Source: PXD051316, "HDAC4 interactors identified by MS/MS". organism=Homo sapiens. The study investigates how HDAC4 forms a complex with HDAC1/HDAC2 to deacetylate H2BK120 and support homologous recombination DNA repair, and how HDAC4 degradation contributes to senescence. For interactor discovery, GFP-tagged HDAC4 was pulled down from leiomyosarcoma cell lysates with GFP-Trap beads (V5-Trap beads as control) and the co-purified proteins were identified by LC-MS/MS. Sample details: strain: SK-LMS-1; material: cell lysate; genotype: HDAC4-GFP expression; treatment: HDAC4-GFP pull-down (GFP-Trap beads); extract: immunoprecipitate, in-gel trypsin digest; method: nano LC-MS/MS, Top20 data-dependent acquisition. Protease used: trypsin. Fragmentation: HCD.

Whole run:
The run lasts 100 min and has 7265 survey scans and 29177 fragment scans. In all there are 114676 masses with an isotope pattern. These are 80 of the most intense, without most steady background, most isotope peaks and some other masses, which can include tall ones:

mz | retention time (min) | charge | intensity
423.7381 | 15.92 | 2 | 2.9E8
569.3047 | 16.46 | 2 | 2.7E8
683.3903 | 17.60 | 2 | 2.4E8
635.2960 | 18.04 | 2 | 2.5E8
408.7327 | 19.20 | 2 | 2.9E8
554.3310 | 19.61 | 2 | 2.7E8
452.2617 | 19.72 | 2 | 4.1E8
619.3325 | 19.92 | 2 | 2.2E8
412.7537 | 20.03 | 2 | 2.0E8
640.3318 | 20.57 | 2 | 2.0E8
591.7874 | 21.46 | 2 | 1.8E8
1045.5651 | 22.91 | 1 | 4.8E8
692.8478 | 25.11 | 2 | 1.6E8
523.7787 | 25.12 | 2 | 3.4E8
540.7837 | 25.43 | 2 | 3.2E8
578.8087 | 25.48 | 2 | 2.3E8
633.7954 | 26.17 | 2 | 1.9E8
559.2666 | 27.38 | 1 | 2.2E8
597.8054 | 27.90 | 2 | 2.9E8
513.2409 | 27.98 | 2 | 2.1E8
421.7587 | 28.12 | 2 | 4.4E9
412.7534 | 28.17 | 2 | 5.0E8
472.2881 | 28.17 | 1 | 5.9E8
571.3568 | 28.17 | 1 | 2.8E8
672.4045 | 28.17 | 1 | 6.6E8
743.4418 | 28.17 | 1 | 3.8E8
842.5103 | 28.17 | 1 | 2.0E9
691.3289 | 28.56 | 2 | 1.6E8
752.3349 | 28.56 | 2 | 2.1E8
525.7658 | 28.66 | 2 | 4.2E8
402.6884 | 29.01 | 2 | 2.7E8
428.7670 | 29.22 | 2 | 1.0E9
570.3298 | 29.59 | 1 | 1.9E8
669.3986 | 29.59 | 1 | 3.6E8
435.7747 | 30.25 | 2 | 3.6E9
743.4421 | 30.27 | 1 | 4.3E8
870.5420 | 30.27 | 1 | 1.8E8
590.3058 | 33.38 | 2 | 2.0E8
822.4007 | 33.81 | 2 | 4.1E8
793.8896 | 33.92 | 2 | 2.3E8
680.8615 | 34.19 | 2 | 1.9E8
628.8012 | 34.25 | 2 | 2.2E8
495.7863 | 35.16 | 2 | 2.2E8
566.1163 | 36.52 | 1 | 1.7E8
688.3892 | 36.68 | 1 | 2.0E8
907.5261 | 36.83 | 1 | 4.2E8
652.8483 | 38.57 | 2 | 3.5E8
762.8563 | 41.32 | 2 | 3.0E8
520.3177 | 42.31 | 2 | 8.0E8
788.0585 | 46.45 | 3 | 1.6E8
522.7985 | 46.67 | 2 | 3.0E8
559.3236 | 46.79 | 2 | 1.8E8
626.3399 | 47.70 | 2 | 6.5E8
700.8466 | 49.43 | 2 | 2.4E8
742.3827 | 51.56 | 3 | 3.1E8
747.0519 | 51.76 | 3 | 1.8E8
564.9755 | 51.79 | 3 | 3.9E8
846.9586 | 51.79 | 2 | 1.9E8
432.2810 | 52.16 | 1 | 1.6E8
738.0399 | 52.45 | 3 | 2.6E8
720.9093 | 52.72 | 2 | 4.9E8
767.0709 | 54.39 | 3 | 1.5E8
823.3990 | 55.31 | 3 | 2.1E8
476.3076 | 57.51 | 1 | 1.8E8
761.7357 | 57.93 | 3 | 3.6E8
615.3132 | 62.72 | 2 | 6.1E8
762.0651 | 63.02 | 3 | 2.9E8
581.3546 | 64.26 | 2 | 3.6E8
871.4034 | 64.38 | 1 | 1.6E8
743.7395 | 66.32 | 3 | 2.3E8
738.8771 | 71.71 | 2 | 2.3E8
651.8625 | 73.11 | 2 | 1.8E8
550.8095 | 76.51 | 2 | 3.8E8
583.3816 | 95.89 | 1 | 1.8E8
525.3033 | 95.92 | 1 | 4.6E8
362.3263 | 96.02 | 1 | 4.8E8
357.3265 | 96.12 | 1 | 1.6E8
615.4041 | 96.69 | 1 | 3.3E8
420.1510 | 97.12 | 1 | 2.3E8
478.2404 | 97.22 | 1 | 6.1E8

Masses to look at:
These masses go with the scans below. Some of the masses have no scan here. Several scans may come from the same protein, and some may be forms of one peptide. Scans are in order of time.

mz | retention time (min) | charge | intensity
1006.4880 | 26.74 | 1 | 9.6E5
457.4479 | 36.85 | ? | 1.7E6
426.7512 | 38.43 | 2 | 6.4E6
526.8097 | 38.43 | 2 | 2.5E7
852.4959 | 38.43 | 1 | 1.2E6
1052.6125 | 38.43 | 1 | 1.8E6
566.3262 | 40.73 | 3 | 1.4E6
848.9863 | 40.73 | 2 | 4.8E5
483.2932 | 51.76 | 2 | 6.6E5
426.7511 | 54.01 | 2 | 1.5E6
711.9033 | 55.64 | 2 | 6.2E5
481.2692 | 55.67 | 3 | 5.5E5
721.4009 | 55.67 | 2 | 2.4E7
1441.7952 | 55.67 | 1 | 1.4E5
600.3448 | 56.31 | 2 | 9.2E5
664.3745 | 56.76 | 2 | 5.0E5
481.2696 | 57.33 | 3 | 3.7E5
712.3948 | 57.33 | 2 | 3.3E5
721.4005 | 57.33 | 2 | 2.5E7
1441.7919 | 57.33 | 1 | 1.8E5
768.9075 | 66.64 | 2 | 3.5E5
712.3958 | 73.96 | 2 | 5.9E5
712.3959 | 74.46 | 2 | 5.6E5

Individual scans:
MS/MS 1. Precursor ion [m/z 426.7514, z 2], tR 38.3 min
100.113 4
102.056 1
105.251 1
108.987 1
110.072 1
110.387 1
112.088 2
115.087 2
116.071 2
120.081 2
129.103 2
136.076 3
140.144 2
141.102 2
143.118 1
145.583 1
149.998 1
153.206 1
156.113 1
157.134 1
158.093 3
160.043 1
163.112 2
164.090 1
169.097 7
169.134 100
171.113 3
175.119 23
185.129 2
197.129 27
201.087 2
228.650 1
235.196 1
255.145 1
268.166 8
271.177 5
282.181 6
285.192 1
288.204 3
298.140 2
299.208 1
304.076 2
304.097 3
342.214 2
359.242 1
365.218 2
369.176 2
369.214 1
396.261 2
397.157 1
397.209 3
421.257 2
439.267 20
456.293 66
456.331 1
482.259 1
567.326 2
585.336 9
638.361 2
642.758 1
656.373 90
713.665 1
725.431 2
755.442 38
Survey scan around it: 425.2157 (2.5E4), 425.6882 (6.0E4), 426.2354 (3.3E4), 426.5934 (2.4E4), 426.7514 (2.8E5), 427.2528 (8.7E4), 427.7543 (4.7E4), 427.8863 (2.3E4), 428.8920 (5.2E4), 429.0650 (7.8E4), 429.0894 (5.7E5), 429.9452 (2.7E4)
Candidate sequences:
  PVAEPALR [very strong, 99%]
Protein: Histone deacetylase 4 (HDAC4, P56524)
Matched peaks:
169.134,a2
656.373,y6
456.293,y4
755.442,y7
197.129,b2
175.119,y1
439.267,y4-NH3
585.336,y5
268.166,b3
169.097,int PA
282.181,int PAL
271.177,y2-NH3
397.209,b4
158.093,y1-NH3
288.204,y2
171.113,int VA
185.129,int AL
567.326,y5-H2O
141.102,int PA-CO
342.214,y3-NH3
298.140,int AEP
201.087,int AE
112.088,Imm-R-NH3
638.361,y6-H2O
369.176,int AEPA
369.214,a4
157.134,int AL-CO
143.118,int VA-CO
359.242,y3
228.650,y4++
102.056,Imm-E

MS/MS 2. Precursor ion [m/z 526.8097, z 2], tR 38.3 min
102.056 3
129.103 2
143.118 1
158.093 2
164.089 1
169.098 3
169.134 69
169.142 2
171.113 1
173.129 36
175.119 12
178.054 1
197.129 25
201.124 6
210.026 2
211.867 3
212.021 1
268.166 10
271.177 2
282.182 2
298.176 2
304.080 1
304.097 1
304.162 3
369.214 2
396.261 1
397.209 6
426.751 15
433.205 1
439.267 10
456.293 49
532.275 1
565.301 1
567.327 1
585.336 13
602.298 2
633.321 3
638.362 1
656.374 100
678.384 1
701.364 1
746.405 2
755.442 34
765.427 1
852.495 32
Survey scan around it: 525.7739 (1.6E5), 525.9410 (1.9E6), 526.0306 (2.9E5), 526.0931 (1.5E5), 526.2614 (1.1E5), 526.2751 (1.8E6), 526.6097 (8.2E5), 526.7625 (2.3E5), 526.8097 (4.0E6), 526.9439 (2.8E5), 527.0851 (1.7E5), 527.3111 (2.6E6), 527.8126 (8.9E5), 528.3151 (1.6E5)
Compared with scan 1, the neutral mass is about 200.12 Da heavier. The two peak together, so the shorter may have broken off the longer in the ion source. The peaks in common include scan 1's y1, y4, y5, y6 and y7.
Candidate sequences:
  SLPVAEPALR [very strong, 99%]
Protein: Histone deacetylase 4 (HDAC4, P56524)
Matched peaks:
656.374,y6
169.134,int PV-CO
456.293,y4
173.129,a2
755.442,y7
852.495,y8
197.129,int PV
426.751,y8++
585.336,y5
175.119,y1
268.166,int PVA
439.267,y4-NH3
201.124,b2
397.209,int PVAE
102.056,Imm-E
169.098,int PA
271.177,y2-NH3
158.093,y1-NH3
298.176,b3
282.182,int PAL
638.362,y6-H2O
171.113,int VA
567.327,y5-H2O
565.301,int PVAEPA
143.118,int VA-CO

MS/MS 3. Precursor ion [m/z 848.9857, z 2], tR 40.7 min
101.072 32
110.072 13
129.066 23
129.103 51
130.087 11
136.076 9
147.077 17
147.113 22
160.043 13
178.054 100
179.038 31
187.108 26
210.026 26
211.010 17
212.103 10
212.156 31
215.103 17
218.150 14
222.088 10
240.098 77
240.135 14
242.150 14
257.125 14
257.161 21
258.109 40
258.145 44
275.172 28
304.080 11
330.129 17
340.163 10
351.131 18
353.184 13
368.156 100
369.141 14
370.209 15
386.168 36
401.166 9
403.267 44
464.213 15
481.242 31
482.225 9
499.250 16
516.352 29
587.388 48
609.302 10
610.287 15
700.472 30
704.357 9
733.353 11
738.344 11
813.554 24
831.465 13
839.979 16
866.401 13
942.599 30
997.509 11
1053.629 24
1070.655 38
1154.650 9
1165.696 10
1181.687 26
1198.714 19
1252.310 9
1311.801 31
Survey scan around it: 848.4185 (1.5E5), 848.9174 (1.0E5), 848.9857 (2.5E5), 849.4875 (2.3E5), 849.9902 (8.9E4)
Candidate sequences:
  EQQLQQELLALKQK [very strong, 99%]
Protein: Histone deacetylase 4 (HDAC4, P56524)
Matched peaks:
368.156,b3-H2O
240.098,b2-H2O
129.103,y1-H2O
587.388,y5
403.267,y3
258.145,y2-NH3
258.109,b2
1070.655,y9
386.168,b3
101.072,Imm-Q
1311.801,y11
481.242,b4-H2O
942.599,y8
700.472,y6
516.352,y4
275.172,y2
1181.687,y10-NH3
1053.629,y9-NH3
813.554,y7
147.113,y1
257.161,y2-H2O
1198.714,y10
499.250,b4
839.979,precursor-H2O++
610.287,b5-NH3
370.209,int QQL
242.150,int QL
257.125,int QQ
369.141,b3-NH3
866.401,b7-H2O
130.087,y1-NH3
738.344,b6-NH3
609.302,b5-H2O
482.225,b4-NH3

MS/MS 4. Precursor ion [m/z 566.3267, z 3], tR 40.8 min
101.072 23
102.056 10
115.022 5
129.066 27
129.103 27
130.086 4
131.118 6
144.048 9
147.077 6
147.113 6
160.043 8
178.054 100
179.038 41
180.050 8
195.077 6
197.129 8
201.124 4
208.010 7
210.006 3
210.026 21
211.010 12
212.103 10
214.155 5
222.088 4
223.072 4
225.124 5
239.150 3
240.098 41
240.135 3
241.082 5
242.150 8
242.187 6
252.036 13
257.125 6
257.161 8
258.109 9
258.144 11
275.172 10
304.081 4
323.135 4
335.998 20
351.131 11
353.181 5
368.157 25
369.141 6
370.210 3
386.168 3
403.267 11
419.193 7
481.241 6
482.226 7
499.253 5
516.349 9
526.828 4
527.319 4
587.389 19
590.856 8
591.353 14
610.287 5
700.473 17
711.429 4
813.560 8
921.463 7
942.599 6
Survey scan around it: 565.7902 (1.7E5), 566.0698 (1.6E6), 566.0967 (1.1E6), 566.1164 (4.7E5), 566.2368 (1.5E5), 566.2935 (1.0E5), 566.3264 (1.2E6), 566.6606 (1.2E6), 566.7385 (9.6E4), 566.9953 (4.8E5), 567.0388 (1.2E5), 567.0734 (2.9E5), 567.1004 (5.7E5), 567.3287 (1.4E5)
The same neutral mass as scan 3, at another charge and at about the same time. The peaks in common include scan 3's y1, y2, y3, y4, y5, y6, y7 and y8.
Candidate sequences:
  EQQLQQELLALKQK [very strong, 98%]
Protein: Histone deacetylase 4 (HDAC4, P56524)
Matched peaks:
240.098,b2-H2O
129.103,y1-H2O
368.157,b3-H2O
101.072,Imm-Q
587.389,y5
700.473,y6
591.353,y10-NH3++
258.144,y2-NH3
403.267,y3
275.172,y2
102.056,a1
258.109,b2
516.349,y4
590.856,y10-H2O++
257.161,y2-H2O
813.560,y7
482.226,b4-NH3
147.113,y1
942.599,y8
369.141,b3-NH3
481.241,b4-H2O
610.287,b5-NH3
499.253,b4
241.082,b2-NH3
130.086,y1-NH3
527.319,y9-NH3++
526.828,y9-H2O++
711.429,y12-H2O++
370.210,int QQL
386.168,b3

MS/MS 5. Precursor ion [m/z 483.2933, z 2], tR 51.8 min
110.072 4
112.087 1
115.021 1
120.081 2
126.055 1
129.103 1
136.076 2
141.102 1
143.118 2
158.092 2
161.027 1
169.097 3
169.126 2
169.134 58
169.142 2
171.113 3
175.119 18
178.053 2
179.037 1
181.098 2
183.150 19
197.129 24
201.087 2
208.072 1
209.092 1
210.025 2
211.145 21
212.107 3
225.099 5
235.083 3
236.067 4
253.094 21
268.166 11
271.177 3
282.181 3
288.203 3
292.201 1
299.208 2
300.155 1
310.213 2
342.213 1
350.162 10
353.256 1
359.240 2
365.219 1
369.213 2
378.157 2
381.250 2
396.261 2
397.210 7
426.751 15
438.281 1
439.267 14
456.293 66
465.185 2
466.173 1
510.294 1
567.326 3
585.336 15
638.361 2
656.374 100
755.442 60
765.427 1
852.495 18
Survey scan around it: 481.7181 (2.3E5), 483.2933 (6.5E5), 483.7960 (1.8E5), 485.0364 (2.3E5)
Compared with scan 2, this peptide measures about 87.03 Da lighter. Shared peaks include that scan's y1, y4, y5, y6, y7, y8 and y8++. Moved by the same mass: scan 2's b3 to 211.145 (b2 here).
Candidate sequences:
  LPVAEPALR [very strong, 99%]
Protein: Histone deacetylase 4 (HDAC4, P56524)
Matched peaks:
656.374,y6
456.293,y4
755.442,y7
169.134,int PV-CO
197.129,int PV
211.145,b2
183.150,a2
852.495,y8
175.119,y1
426.751,y8++
585.336,y5
439.267,y4-NH3
268.166,int PVA
397.210,int PVAE
169.097,int PA
567.326,y5-H2O
288.203,y2
271.177,y2-NH3
282.181,int PAL
171.113,int VA
310.213,b3
381.250,b4
143.118,int VA-CO
201.087,int AE
158.092,y1-NH3
638.361,y6-H2O
359.240,y3
438.281,y4-H2O
292.201,b3-H2O
353.256,a4
141.102,int PA-CO
112.087,Imm-R-NH3
342.213,y3-NH3
510.294,b5
300.155,int VAE

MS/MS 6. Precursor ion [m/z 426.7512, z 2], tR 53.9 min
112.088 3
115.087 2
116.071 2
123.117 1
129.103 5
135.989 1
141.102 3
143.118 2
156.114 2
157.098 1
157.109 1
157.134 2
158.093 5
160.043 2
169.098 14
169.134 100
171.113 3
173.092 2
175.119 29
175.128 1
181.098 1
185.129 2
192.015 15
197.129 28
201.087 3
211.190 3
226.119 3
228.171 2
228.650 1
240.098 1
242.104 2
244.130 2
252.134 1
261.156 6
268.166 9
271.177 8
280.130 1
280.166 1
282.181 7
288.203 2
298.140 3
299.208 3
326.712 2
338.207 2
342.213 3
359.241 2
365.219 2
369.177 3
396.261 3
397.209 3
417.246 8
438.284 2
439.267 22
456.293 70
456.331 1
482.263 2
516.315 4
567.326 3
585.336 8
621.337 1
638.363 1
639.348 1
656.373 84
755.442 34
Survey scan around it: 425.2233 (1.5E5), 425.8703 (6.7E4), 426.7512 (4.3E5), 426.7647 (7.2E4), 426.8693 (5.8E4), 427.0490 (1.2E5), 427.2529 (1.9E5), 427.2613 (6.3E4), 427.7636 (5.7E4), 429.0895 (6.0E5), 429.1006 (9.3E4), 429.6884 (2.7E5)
Same precursor as scan 1, but 16 min later. Shared peaks include that scan's y1, y2, y3, y4, y4++, y5, y6 and y7.
Candidate sequences:
  PVAEPALR [very strong, 99%]
Protein: Histone deacetylase 4 (HDAC4, P56524)
Matched peaks:
169.134,a2
656.373,y6
456.293,y4
755.442,y7
175.119,y1
197.129,b2
439.267,y4-NH3
169.098,int PA
268.166,b3
585.336,y5
271.177,y2-NH3
282.181,int PAL
158.093,y1-NH3
567.326,y5-H2O
201.087,int AE
342.213,y3-NH3
171.113,int VA
112.088,Imm-R-NH3
369.177,int AEPA
298.140,int AEP
141.102,int PA-CO
397.209,b4
359.241,y3
288.203,y2
143.118,int VA-CO
185.129,int AL
173.092,int AE-CO
157.134,int AL-CO
438.284,y4-H2O
228.650,y4++
639.348,y6-NH3
638.363,y6-H2O
157.109,y1-H2O
280.130,int AEP-H2O

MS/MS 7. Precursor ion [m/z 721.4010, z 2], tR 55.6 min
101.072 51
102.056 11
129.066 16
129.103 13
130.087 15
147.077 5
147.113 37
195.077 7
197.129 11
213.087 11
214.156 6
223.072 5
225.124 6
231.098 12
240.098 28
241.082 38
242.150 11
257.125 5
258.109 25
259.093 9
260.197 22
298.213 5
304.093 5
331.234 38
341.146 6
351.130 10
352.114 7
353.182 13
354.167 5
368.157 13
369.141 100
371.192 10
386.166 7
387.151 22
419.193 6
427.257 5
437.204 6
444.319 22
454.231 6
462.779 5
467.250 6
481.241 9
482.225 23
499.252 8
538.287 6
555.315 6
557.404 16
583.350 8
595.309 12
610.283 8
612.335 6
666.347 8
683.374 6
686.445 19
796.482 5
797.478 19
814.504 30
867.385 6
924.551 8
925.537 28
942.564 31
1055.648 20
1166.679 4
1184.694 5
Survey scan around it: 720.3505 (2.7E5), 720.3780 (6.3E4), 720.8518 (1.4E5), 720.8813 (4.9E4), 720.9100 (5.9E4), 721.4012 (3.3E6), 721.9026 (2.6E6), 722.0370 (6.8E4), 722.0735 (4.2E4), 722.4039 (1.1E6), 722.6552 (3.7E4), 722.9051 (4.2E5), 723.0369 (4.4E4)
Candidate sequences:
  EQQ[+0.9840]LQQELLALK [strong, 95%]
Protein: Histone deacetylase 4 (HDAC4, P56524) (or a close relative)
Matched peaks:
369.141,b3-H2O
101.072,Imm-Q
331.234,y3
241.082,b2-NH3
147.113,y1
942.564,y8
814.504,y7
240.098,b2-H2O
925.537,y8-NH3
258.109,b2
482.225,b4-H2O
260.197,y2
444.319,y4
387.151,b3
1055.648,y9
797.478,y7-NH3
686.445,y6
557.404,y5
130.087,y1-NH3
368.157,int QQE-H2O
129.103,y1-H2O
242.150,int LQ
102.056,a1
371.192,int QQ[+0.9840]L
499.252,int QQ[+0.9840]LQ
924.551,y8-H2O
610.283,b5-H2O
386.166,int QQE
214.156,int LQ-CO
867.385,b7-H2O
1184.694,y10
257.125,int QQ
462.779,y8-H2O++
427.257,int ELLA
298.213,int LLA
1166.679,y10-H2O

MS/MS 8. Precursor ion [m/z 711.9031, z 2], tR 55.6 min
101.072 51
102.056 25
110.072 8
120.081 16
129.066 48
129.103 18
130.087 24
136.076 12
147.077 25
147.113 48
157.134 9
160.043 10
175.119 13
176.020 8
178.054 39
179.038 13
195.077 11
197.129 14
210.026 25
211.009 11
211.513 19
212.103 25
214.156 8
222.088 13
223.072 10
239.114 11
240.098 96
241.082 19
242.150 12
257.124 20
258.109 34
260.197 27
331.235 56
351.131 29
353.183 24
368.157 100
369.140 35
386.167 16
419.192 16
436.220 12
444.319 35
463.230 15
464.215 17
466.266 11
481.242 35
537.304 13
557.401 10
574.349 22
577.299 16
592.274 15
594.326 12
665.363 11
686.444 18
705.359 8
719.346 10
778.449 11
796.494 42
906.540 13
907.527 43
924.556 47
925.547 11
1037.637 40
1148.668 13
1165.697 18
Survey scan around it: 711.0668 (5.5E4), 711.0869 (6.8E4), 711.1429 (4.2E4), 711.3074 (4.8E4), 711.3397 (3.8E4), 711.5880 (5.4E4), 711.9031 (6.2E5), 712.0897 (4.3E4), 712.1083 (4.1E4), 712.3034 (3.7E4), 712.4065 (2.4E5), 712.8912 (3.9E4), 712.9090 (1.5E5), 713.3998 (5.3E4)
Candidate sequences: not identified

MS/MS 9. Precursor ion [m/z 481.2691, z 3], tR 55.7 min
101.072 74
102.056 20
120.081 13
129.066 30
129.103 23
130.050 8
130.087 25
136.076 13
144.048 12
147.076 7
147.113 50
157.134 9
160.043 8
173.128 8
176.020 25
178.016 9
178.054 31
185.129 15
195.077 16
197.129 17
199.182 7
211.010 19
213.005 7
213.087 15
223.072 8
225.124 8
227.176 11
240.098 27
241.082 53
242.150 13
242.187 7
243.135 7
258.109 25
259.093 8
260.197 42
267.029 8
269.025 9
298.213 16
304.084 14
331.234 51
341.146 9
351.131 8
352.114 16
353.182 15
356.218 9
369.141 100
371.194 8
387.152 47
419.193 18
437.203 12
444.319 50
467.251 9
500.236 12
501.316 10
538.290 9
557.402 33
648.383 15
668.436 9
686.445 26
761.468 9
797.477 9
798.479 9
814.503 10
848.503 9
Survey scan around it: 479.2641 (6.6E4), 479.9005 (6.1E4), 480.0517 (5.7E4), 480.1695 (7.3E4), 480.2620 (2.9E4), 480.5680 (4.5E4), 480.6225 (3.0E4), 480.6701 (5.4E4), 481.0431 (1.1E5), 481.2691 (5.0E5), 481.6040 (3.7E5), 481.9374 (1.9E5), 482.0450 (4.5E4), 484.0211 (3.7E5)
Same neutral mass as scan 7, in a different charge state and at about the same time. Recurring here: that scan's b3, y1, y2, y3, y4, y5, y6 and y7.
Candidate sequences:
  EQQ[+0.9840]LQQELLALK [strong, 85%]
  EQ[+0.9840]QLQQELLALK [very weak, 10%]
Same sequence; the site is what is uncertain.
Protein: Histone deacetylase 4 (HDAC4, P56524) (or a close relative)
Matched peaks (top candidate):
369.141,b3-H2O
101.072,Imm-Q
241.082,b2-NH3
331.234,y3
147.113,y1
444.319,y4
387.152,b3
260.197,y2
557.402,y5
240.098,b2-H2O
686.445,y6
130.087,y1-NH3
258.109,b2
129.103,y1-H2O
102.056,a1
298.213,int LLA
185.129,int LA
242.150,int LQ
500.236,b4
227.176,int LL
814.503,y7
668.436,y6-H2O
157.134,int LA-CO
798.479,y7-NH3 iso1
797.477,y7-NH3
356.218,int ELL
371.194,int QQ[+0.9840]L
243.135,int Q[+0.9840]L
199.182,int LL-CO
242.187,y2-H2O

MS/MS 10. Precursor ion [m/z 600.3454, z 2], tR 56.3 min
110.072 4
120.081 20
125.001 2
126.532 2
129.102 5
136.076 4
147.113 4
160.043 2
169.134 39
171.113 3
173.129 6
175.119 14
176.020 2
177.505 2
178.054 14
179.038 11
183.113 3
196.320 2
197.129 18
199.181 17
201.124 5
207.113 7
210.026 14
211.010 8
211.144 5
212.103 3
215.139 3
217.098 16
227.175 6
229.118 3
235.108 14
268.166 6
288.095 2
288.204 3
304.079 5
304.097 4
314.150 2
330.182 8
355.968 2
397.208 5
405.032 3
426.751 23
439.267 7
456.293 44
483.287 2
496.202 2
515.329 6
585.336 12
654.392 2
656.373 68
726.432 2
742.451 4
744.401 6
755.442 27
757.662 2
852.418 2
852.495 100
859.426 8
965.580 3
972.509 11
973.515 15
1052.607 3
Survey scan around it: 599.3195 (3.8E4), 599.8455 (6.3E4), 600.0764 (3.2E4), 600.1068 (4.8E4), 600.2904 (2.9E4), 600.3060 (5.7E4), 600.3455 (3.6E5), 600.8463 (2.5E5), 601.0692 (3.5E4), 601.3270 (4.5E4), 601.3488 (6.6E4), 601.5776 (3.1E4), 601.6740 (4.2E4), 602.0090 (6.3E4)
Relative to scan 2, the neutral mass is about 147.07 Da heavier. Shared peaks include scan 2's y1, y4, y5, y6, y7, y8 and y8++.
Candidate sequences:
  FSLPVAEPALR [very strong, 99%]
Protein: Histone deacetylase 4 (HDAC4, P56524)
Matched peaks:
852.495,y8
656.373,y6
456.293,y4
169.134,int PV-CO
755.442,y7
426.751,y8++
120.081,Imm-F
197.129,int PV
217.098,b2-H2O
175.119,y1
235.108,b2
585.336,y5
330.182,b3-H2O
207.113,a2
439.267,y4-NH3
268.166,int PVA
173.129,int SL-CO
201.124,int SL
397.208,int PVAE
211.144,int LP
288.204,y2
1052.607,y10
171.113,int VA
965.580,y9
183.113,int SL-H2O

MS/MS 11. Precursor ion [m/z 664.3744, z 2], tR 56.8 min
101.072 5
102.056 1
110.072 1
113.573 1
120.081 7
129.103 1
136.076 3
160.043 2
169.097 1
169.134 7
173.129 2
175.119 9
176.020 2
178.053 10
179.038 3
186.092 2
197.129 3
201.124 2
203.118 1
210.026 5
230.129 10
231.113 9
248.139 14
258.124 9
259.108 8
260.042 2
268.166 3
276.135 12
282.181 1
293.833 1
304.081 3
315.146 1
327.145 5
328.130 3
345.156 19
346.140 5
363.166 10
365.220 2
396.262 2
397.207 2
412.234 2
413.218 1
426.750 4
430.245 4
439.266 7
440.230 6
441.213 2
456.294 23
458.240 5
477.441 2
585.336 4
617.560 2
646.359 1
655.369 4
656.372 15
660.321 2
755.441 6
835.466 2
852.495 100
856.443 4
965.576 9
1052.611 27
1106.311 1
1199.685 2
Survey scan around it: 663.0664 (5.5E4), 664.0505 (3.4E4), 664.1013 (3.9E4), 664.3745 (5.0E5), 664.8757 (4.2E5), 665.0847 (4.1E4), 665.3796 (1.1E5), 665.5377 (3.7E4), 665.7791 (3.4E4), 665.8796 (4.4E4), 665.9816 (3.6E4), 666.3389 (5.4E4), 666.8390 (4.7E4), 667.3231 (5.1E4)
Compared with scan 10, the neutral mass is about 128.06 Da heavier. The peaks in common include that scan's y4, y5, y6, y7, y8, y8++, y9 and y10. Shifted by that mass: scan 10's b2 to 363.166 (b3 here).
Candidate sequences:
  QFSLPVAEPALR [very strong, 99%]
Protein: Histone deacetylase 4 (HDAC4, P56524)
Matched peaks:
852.495,y8
1052.611,y10
456.294,y4
345.156,b3-H2O
656.372,y6
248.139,a2
276.135,b2
363.166,b3
965.576,y9
258.124,b2-H2O
175.119,y1
259.108,b2-NH3
169.134,int PV-CO
120.081,Imm-F
439.266,y4-NH3
755.441,y7
101.072,a1
458.240,b4-H2O
346.140,b3-NH3
585.336,y5
426.750,y8++
655.369,precursor-H2O++
197.129,int PV
268.166,int PVA
397.207,int PVAE
201.124,int SL
173.129,int SL-CO
1199.685,y11
835.466,y8-NH3
282.181,int PAL
102.056,Imm-E
169.097,int PA

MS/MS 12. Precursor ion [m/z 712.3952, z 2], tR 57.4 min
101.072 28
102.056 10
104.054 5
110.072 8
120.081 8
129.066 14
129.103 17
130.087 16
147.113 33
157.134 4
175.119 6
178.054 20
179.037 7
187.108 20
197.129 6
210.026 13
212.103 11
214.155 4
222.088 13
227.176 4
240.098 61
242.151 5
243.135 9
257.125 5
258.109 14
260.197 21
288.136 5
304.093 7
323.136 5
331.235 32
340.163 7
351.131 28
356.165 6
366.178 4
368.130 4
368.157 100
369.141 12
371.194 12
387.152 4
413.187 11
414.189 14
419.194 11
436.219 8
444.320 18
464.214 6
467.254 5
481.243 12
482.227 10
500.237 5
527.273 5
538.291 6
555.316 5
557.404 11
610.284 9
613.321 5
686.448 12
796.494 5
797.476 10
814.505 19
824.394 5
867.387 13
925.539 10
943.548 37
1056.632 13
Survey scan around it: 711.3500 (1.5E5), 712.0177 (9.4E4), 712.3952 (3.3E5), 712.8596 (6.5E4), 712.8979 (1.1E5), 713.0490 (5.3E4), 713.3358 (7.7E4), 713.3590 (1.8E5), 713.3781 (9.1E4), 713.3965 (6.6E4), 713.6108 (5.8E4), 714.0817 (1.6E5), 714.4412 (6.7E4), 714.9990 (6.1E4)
Relative to scan 9, this peptide measures about 18.01 Da lighter. Shared peaks include that scan's b2, y1, y2, y3, y4, y5, y6 and y7. Shifted by that mass: scan 9's b3 to 369.141, b4 to 482.227.
Candidate sequences:
  EQQ[-17.0265]LQQELLALK [moderate, 65%]
  EQQLQ[-17.0265]QELLALK [very weak, 10%]
Same sequence; the site is what is uncertain.
Protein: Histone deacetylase 4 (HDAC4, P56524) (or a close relative), if the peptide is right
Matched peaks (top candidate):
240.098,b2-H2O
147.113,y1
331.235,y3
101.072,Imm-Q
351.131,b3-H2O
260.197,y2
814.505,y7
444.320,y4
129.103,y1-H2O
130.087,y1-NH3
258.109,b2
867.387,b7
369.141,b3
481.243,int QQ[-17.0265]LQ
686.448,y6
371.194,int QEL
557.404,y5
797.476,y7-NH3
102.056,a1
925.539,y8-NH3
482.227,b4
610.284,b5
243.135,int EL
464.214,b4-H2O
257.125,int QQ
242.151,int LQ
796.494,y7-H2O
214.155,int LQ-CO
227.176,int LL

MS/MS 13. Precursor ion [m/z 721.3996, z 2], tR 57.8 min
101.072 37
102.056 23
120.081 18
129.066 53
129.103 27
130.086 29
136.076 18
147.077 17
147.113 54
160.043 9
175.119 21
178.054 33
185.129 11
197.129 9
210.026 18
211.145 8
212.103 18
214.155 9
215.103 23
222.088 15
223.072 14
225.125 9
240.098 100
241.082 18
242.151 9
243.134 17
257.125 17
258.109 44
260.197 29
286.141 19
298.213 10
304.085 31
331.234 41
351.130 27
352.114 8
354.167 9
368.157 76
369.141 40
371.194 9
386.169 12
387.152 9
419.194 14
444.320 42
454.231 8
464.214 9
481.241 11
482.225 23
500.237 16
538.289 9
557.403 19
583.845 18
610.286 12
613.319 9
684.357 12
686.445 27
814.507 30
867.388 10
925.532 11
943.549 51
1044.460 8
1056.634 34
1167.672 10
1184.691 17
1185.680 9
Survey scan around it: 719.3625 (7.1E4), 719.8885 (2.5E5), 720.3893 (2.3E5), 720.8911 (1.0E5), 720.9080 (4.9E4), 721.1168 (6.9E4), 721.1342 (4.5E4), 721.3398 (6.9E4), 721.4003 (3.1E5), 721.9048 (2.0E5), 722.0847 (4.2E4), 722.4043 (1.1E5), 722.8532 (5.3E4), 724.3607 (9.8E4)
Same neutral mass as scan 9, at another charge, but 2 min later. A modification may sit on another residue here, which would move the fragments between the two sites. Shared peaks include scan 9's b2, y1, y2, y3, y4, y5, y6 and y7.
Candidate sequences:
  EQQLQ[+0.9840]QELLALK [very strong, 99%]
Protein: Histone deacetylase 4 (HDAC4, P56524) (or a close relative)
Matched peaks:
240.098,b2-H2O
368.157,b3-H2O
147.113,y1
943.549,y8
258.109,b2
444.320,y4
331.234,y3
369.141,b3-NH3
101.072,Imm-Q
1056.634,y9
814.507,y7
260.197,y2
130.086,y1-NH3
686.445,y6
129.103,y1-H2O
482.225,b4-NH3
102.056,a1
557.403,y5
583.845,y10-H2O++
241.082,b2-NH3
1184.691,y10
243.134,int LQ[+0.9840]
257.125,int QQ
500.237,int LQ[+0.9840]QE
386.169,b3
610.286,b5-H2O
925.532,y8-H2O
185.129,int LA
481.241,b4-H2O
298.213,int LLA
1167.672,y10-NH3
867.388,b7-H2O
387.152,int Q[+0.9840]QE
214.155,int QL-CO
242.151,int QL
371.194,int QLQ[+0.9840]

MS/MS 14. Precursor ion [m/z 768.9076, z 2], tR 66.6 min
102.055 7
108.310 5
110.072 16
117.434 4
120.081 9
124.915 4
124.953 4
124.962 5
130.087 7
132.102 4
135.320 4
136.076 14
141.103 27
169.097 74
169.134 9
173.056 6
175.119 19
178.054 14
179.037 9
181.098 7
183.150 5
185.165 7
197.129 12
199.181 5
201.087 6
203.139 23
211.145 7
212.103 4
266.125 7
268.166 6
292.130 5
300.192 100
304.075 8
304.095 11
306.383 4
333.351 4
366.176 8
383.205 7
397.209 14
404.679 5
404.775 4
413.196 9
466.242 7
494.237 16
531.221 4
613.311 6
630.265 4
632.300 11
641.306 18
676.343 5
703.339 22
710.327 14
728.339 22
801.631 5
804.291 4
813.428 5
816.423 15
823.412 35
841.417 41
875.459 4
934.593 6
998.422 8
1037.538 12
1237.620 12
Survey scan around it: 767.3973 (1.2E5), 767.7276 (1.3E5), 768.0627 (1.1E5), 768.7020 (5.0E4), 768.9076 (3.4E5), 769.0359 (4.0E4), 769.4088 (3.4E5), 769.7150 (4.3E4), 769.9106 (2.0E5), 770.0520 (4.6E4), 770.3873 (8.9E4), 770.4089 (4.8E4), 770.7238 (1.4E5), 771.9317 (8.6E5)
Candidate sequences:
  LDHQFSLPVAEPAL [very strong, 99%]
Protein: Histone deacetylase 4 (HDAC4, P56524)
Matched peaks:
300.192,y3
169.097,int PA
841.417,b7
823.412,b7-H2O
141.103,int PA-CO
203.139,y2
728.339,b6
641.306,b5
110.072,Imm-H
494.237,b4
397.209,int PVAE
710.327,b6-H2O
1037.538,b9
197.129,int PV
1237.620,b11
169.134,int PV-CO
120.081,Imm-F
413.196,int HQF
366.176,b3
102.055,Imm-E
266.125,int HQ
211.145,int LP
466.242,a4
613.311,a5
201.087,int AE
268.166,int PVA
813.428,a7
183.150,int LP-CO
132.102,y1

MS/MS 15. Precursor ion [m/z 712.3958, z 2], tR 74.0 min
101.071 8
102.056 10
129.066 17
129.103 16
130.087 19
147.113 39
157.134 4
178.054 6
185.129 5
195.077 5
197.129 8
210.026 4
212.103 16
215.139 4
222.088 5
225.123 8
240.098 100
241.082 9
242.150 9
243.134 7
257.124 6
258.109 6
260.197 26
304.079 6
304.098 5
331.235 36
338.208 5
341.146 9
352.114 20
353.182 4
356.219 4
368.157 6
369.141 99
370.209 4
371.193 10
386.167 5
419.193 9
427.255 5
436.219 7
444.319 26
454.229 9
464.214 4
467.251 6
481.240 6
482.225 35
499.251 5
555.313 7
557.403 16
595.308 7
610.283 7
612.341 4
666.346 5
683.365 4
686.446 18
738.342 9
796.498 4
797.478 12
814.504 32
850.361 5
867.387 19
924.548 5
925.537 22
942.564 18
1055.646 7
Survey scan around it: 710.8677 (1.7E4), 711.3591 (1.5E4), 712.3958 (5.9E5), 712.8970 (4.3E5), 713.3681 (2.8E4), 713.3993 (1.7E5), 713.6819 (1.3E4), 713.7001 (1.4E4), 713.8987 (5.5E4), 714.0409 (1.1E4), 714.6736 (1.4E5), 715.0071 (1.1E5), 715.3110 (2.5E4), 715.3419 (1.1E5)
Compared with scan 13, the neutral mass is about 18.01 Da lighter. Shared peaks include scan 13's b2, y1, y2, y3, y4, y5, y6 and y7.
Candidate sequences:
  EQQ[-17.0265]LQQELLALK [moderate, 75%]
Protein: Histone deacetylase 4 (HDAC4, P56524) (or a close relative), if the peptide is right
Matched peaks:
240.098,b2-H2O
369.141,b3
147.113,y1
331.235,y3
482.225,b4
814.504,y7
260.197,y2
444.319,y4
925.537,y8-NH3
352.114,b3-NH3
867.387,b7
130.087,y1-NH3
942.564,y8
686.446,y6
557.403,y5
129.103,y1-H2O
797.478,y7-NH3
102.056,a1
371.193,int QEL
454.229,a4
241.082,b2-NH3
341.146,a3
242.150,int LQ
738.342,b6
197.129,int Q[-17.0265]L-CO
101.071,Imm-Q
225.123,int Q[-17.0265]L
1055.646,y9
610.283,b5
243.134,int EL
257.124,int QQ
481.240,int QQ[-17.0265]LQ
258.109,b2
368.157,int QQE-H2O
386.167,int QQE
338.208,int ELL-H2O
427.255,int ELLA
499.251,int LQQE
850.361,b7-NH3
924.548,y8-H2O
185.129,int LA
157.134,int LA-CO
215.139,int EL-CO
464.214,b4-H2O
796.498,y7-H2O
353.182,int QQ[-17.0265]L
370.209,int LQQ
356.219,int ELL

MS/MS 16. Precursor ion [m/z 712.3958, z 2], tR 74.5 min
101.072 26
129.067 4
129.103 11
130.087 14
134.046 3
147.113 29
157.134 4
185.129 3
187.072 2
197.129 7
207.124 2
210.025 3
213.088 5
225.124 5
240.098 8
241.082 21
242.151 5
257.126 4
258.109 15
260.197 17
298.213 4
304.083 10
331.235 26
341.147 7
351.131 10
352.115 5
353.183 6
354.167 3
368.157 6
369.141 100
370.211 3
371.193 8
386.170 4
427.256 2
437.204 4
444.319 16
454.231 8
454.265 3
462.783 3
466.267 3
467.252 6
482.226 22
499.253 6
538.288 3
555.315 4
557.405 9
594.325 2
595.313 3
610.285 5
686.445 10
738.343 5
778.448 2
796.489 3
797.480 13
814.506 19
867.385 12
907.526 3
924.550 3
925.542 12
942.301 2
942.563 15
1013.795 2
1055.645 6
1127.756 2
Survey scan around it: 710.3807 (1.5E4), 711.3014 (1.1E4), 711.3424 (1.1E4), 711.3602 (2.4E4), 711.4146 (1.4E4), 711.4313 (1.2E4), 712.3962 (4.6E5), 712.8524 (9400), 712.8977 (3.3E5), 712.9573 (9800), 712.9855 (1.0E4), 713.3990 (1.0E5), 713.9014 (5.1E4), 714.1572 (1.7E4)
Against scan 13, this peptide measures about 18.01 Da lighter. Shared peaks include scan 13's b2, y1, y2, y3, y4, y5, y6 and y7.
Candidate sequences:
  EQQ[-17.0265]LQQELLALK [moderate, 75%]
Protein: Histone deacetylase 4 (HDAC4, P56524) (or a close relative), if the peptide is right
Matched peaks:
369.141,b3
147.113,y1
101.072,Imm-Q
331.235,y3
482.226,b4
241.082,b2-NH3
814.506,y7
260.197,y2
444.319,y4
258.109,b2
942.563,y8
130.087,y1-NH3
797.480,y7-NH3
867.385,b7
925.542,y8-NH3
129.103,y1-H2O
686.445,y6
351.131,b3-H2O
557.405,y5
371.193,int QEL
240.098,b2-H2O
454.231,a4
341.147,a3
197.129,int Q[-17.0265]L-CO
499.253,int LQQE
1055.645,y9
353.183,int QQ[-17.0265]L
368.157,int QQE-H2O
738.343,b6
610.285,b5
225.124,int Q[-17.0265]L
242.151,int LQ
352.115,b3-NH3
157.134,int LA-CO
386.170,int QQE
298.213,int LLA
257.126,int QQ
185.129,int LA
796.489,y7-H2O
924.550,y8-H2O
370.211,int LQQ
462.783,y8-H2O++
427.256,int ELLA

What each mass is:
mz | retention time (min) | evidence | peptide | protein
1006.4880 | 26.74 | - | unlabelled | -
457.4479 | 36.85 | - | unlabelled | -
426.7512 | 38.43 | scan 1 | PVAEPALR | HDAC4
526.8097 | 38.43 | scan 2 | SLPVAEPALR | HDAC4
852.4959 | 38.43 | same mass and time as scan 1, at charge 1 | PVAEPALR | HDAC4
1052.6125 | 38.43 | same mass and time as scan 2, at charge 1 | SLPVAEPALR | HDAC4
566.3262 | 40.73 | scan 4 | EQQLQQELLALKQK | HDAC4
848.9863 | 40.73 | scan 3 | EQQLQQELLALKQK | HDAC4
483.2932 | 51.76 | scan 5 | LPVAEPALR | HDAC4
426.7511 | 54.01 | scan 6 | PVAEPALR | HDAC4
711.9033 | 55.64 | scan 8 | unlabelled | -
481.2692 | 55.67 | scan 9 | EQQ[+0.9840]LQQELLALK (site uncertain) | HDAC4 (or a close relative)
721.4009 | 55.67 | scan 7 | EQQ[+0.9840]LQQELLALK | HDAC4 (or a close relative)
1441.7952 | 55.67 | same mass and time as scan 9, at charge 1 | EQQ[+0.9840]LQQELLALK (site uncertain) | HDAC4 (or a close relative)
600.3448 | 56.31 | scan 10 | FSLPVAEPALR | HDAC4
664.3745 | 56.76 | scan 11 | QFSLPVAEPALR | HDAC4
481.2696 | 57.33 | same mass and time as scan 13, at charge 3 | EQQLQ[+0.9840]QELLALK | HDAC4 (or a close relative)
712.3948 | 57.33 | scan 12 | EQQ[-17.0265]LQQELLALK (uncertain) | HDAC4 (or a close relative), if the peptide is right
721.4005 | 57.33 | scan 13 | EQQLQ[+0.9840]QELLALK | HDAC4 (or a close relative)
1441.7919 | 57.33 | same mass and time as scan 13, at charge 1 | EQQLQ[+0.9840]QELLALK | HDAC4 (or a close relative)
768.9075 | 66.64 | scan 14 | LDHQFSLPVAEPAL | HDAC4
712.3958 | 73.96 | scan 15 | EQQ[-17.0265]LQQELLALK (uncertain) | HDAC4 (or a close relative), if the peptide is right
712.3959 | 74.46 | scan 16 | EQQ[-17.0265]LQQELLALK (uncertain) | HDAC4 (or a close relative), if the peptide is right

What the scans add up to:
- Scans 1, 2, 3, 4, 5, 6, 7, 9, 10, 11, 13 and 14: 8 peptides of Histone deacetylase 4 (HDAC4, P56524). These scans cover residues 53-81 of its 1084 residues. 1 of the peptides could also come from a close relative. Scans 12, 15 and 16 may belong here too.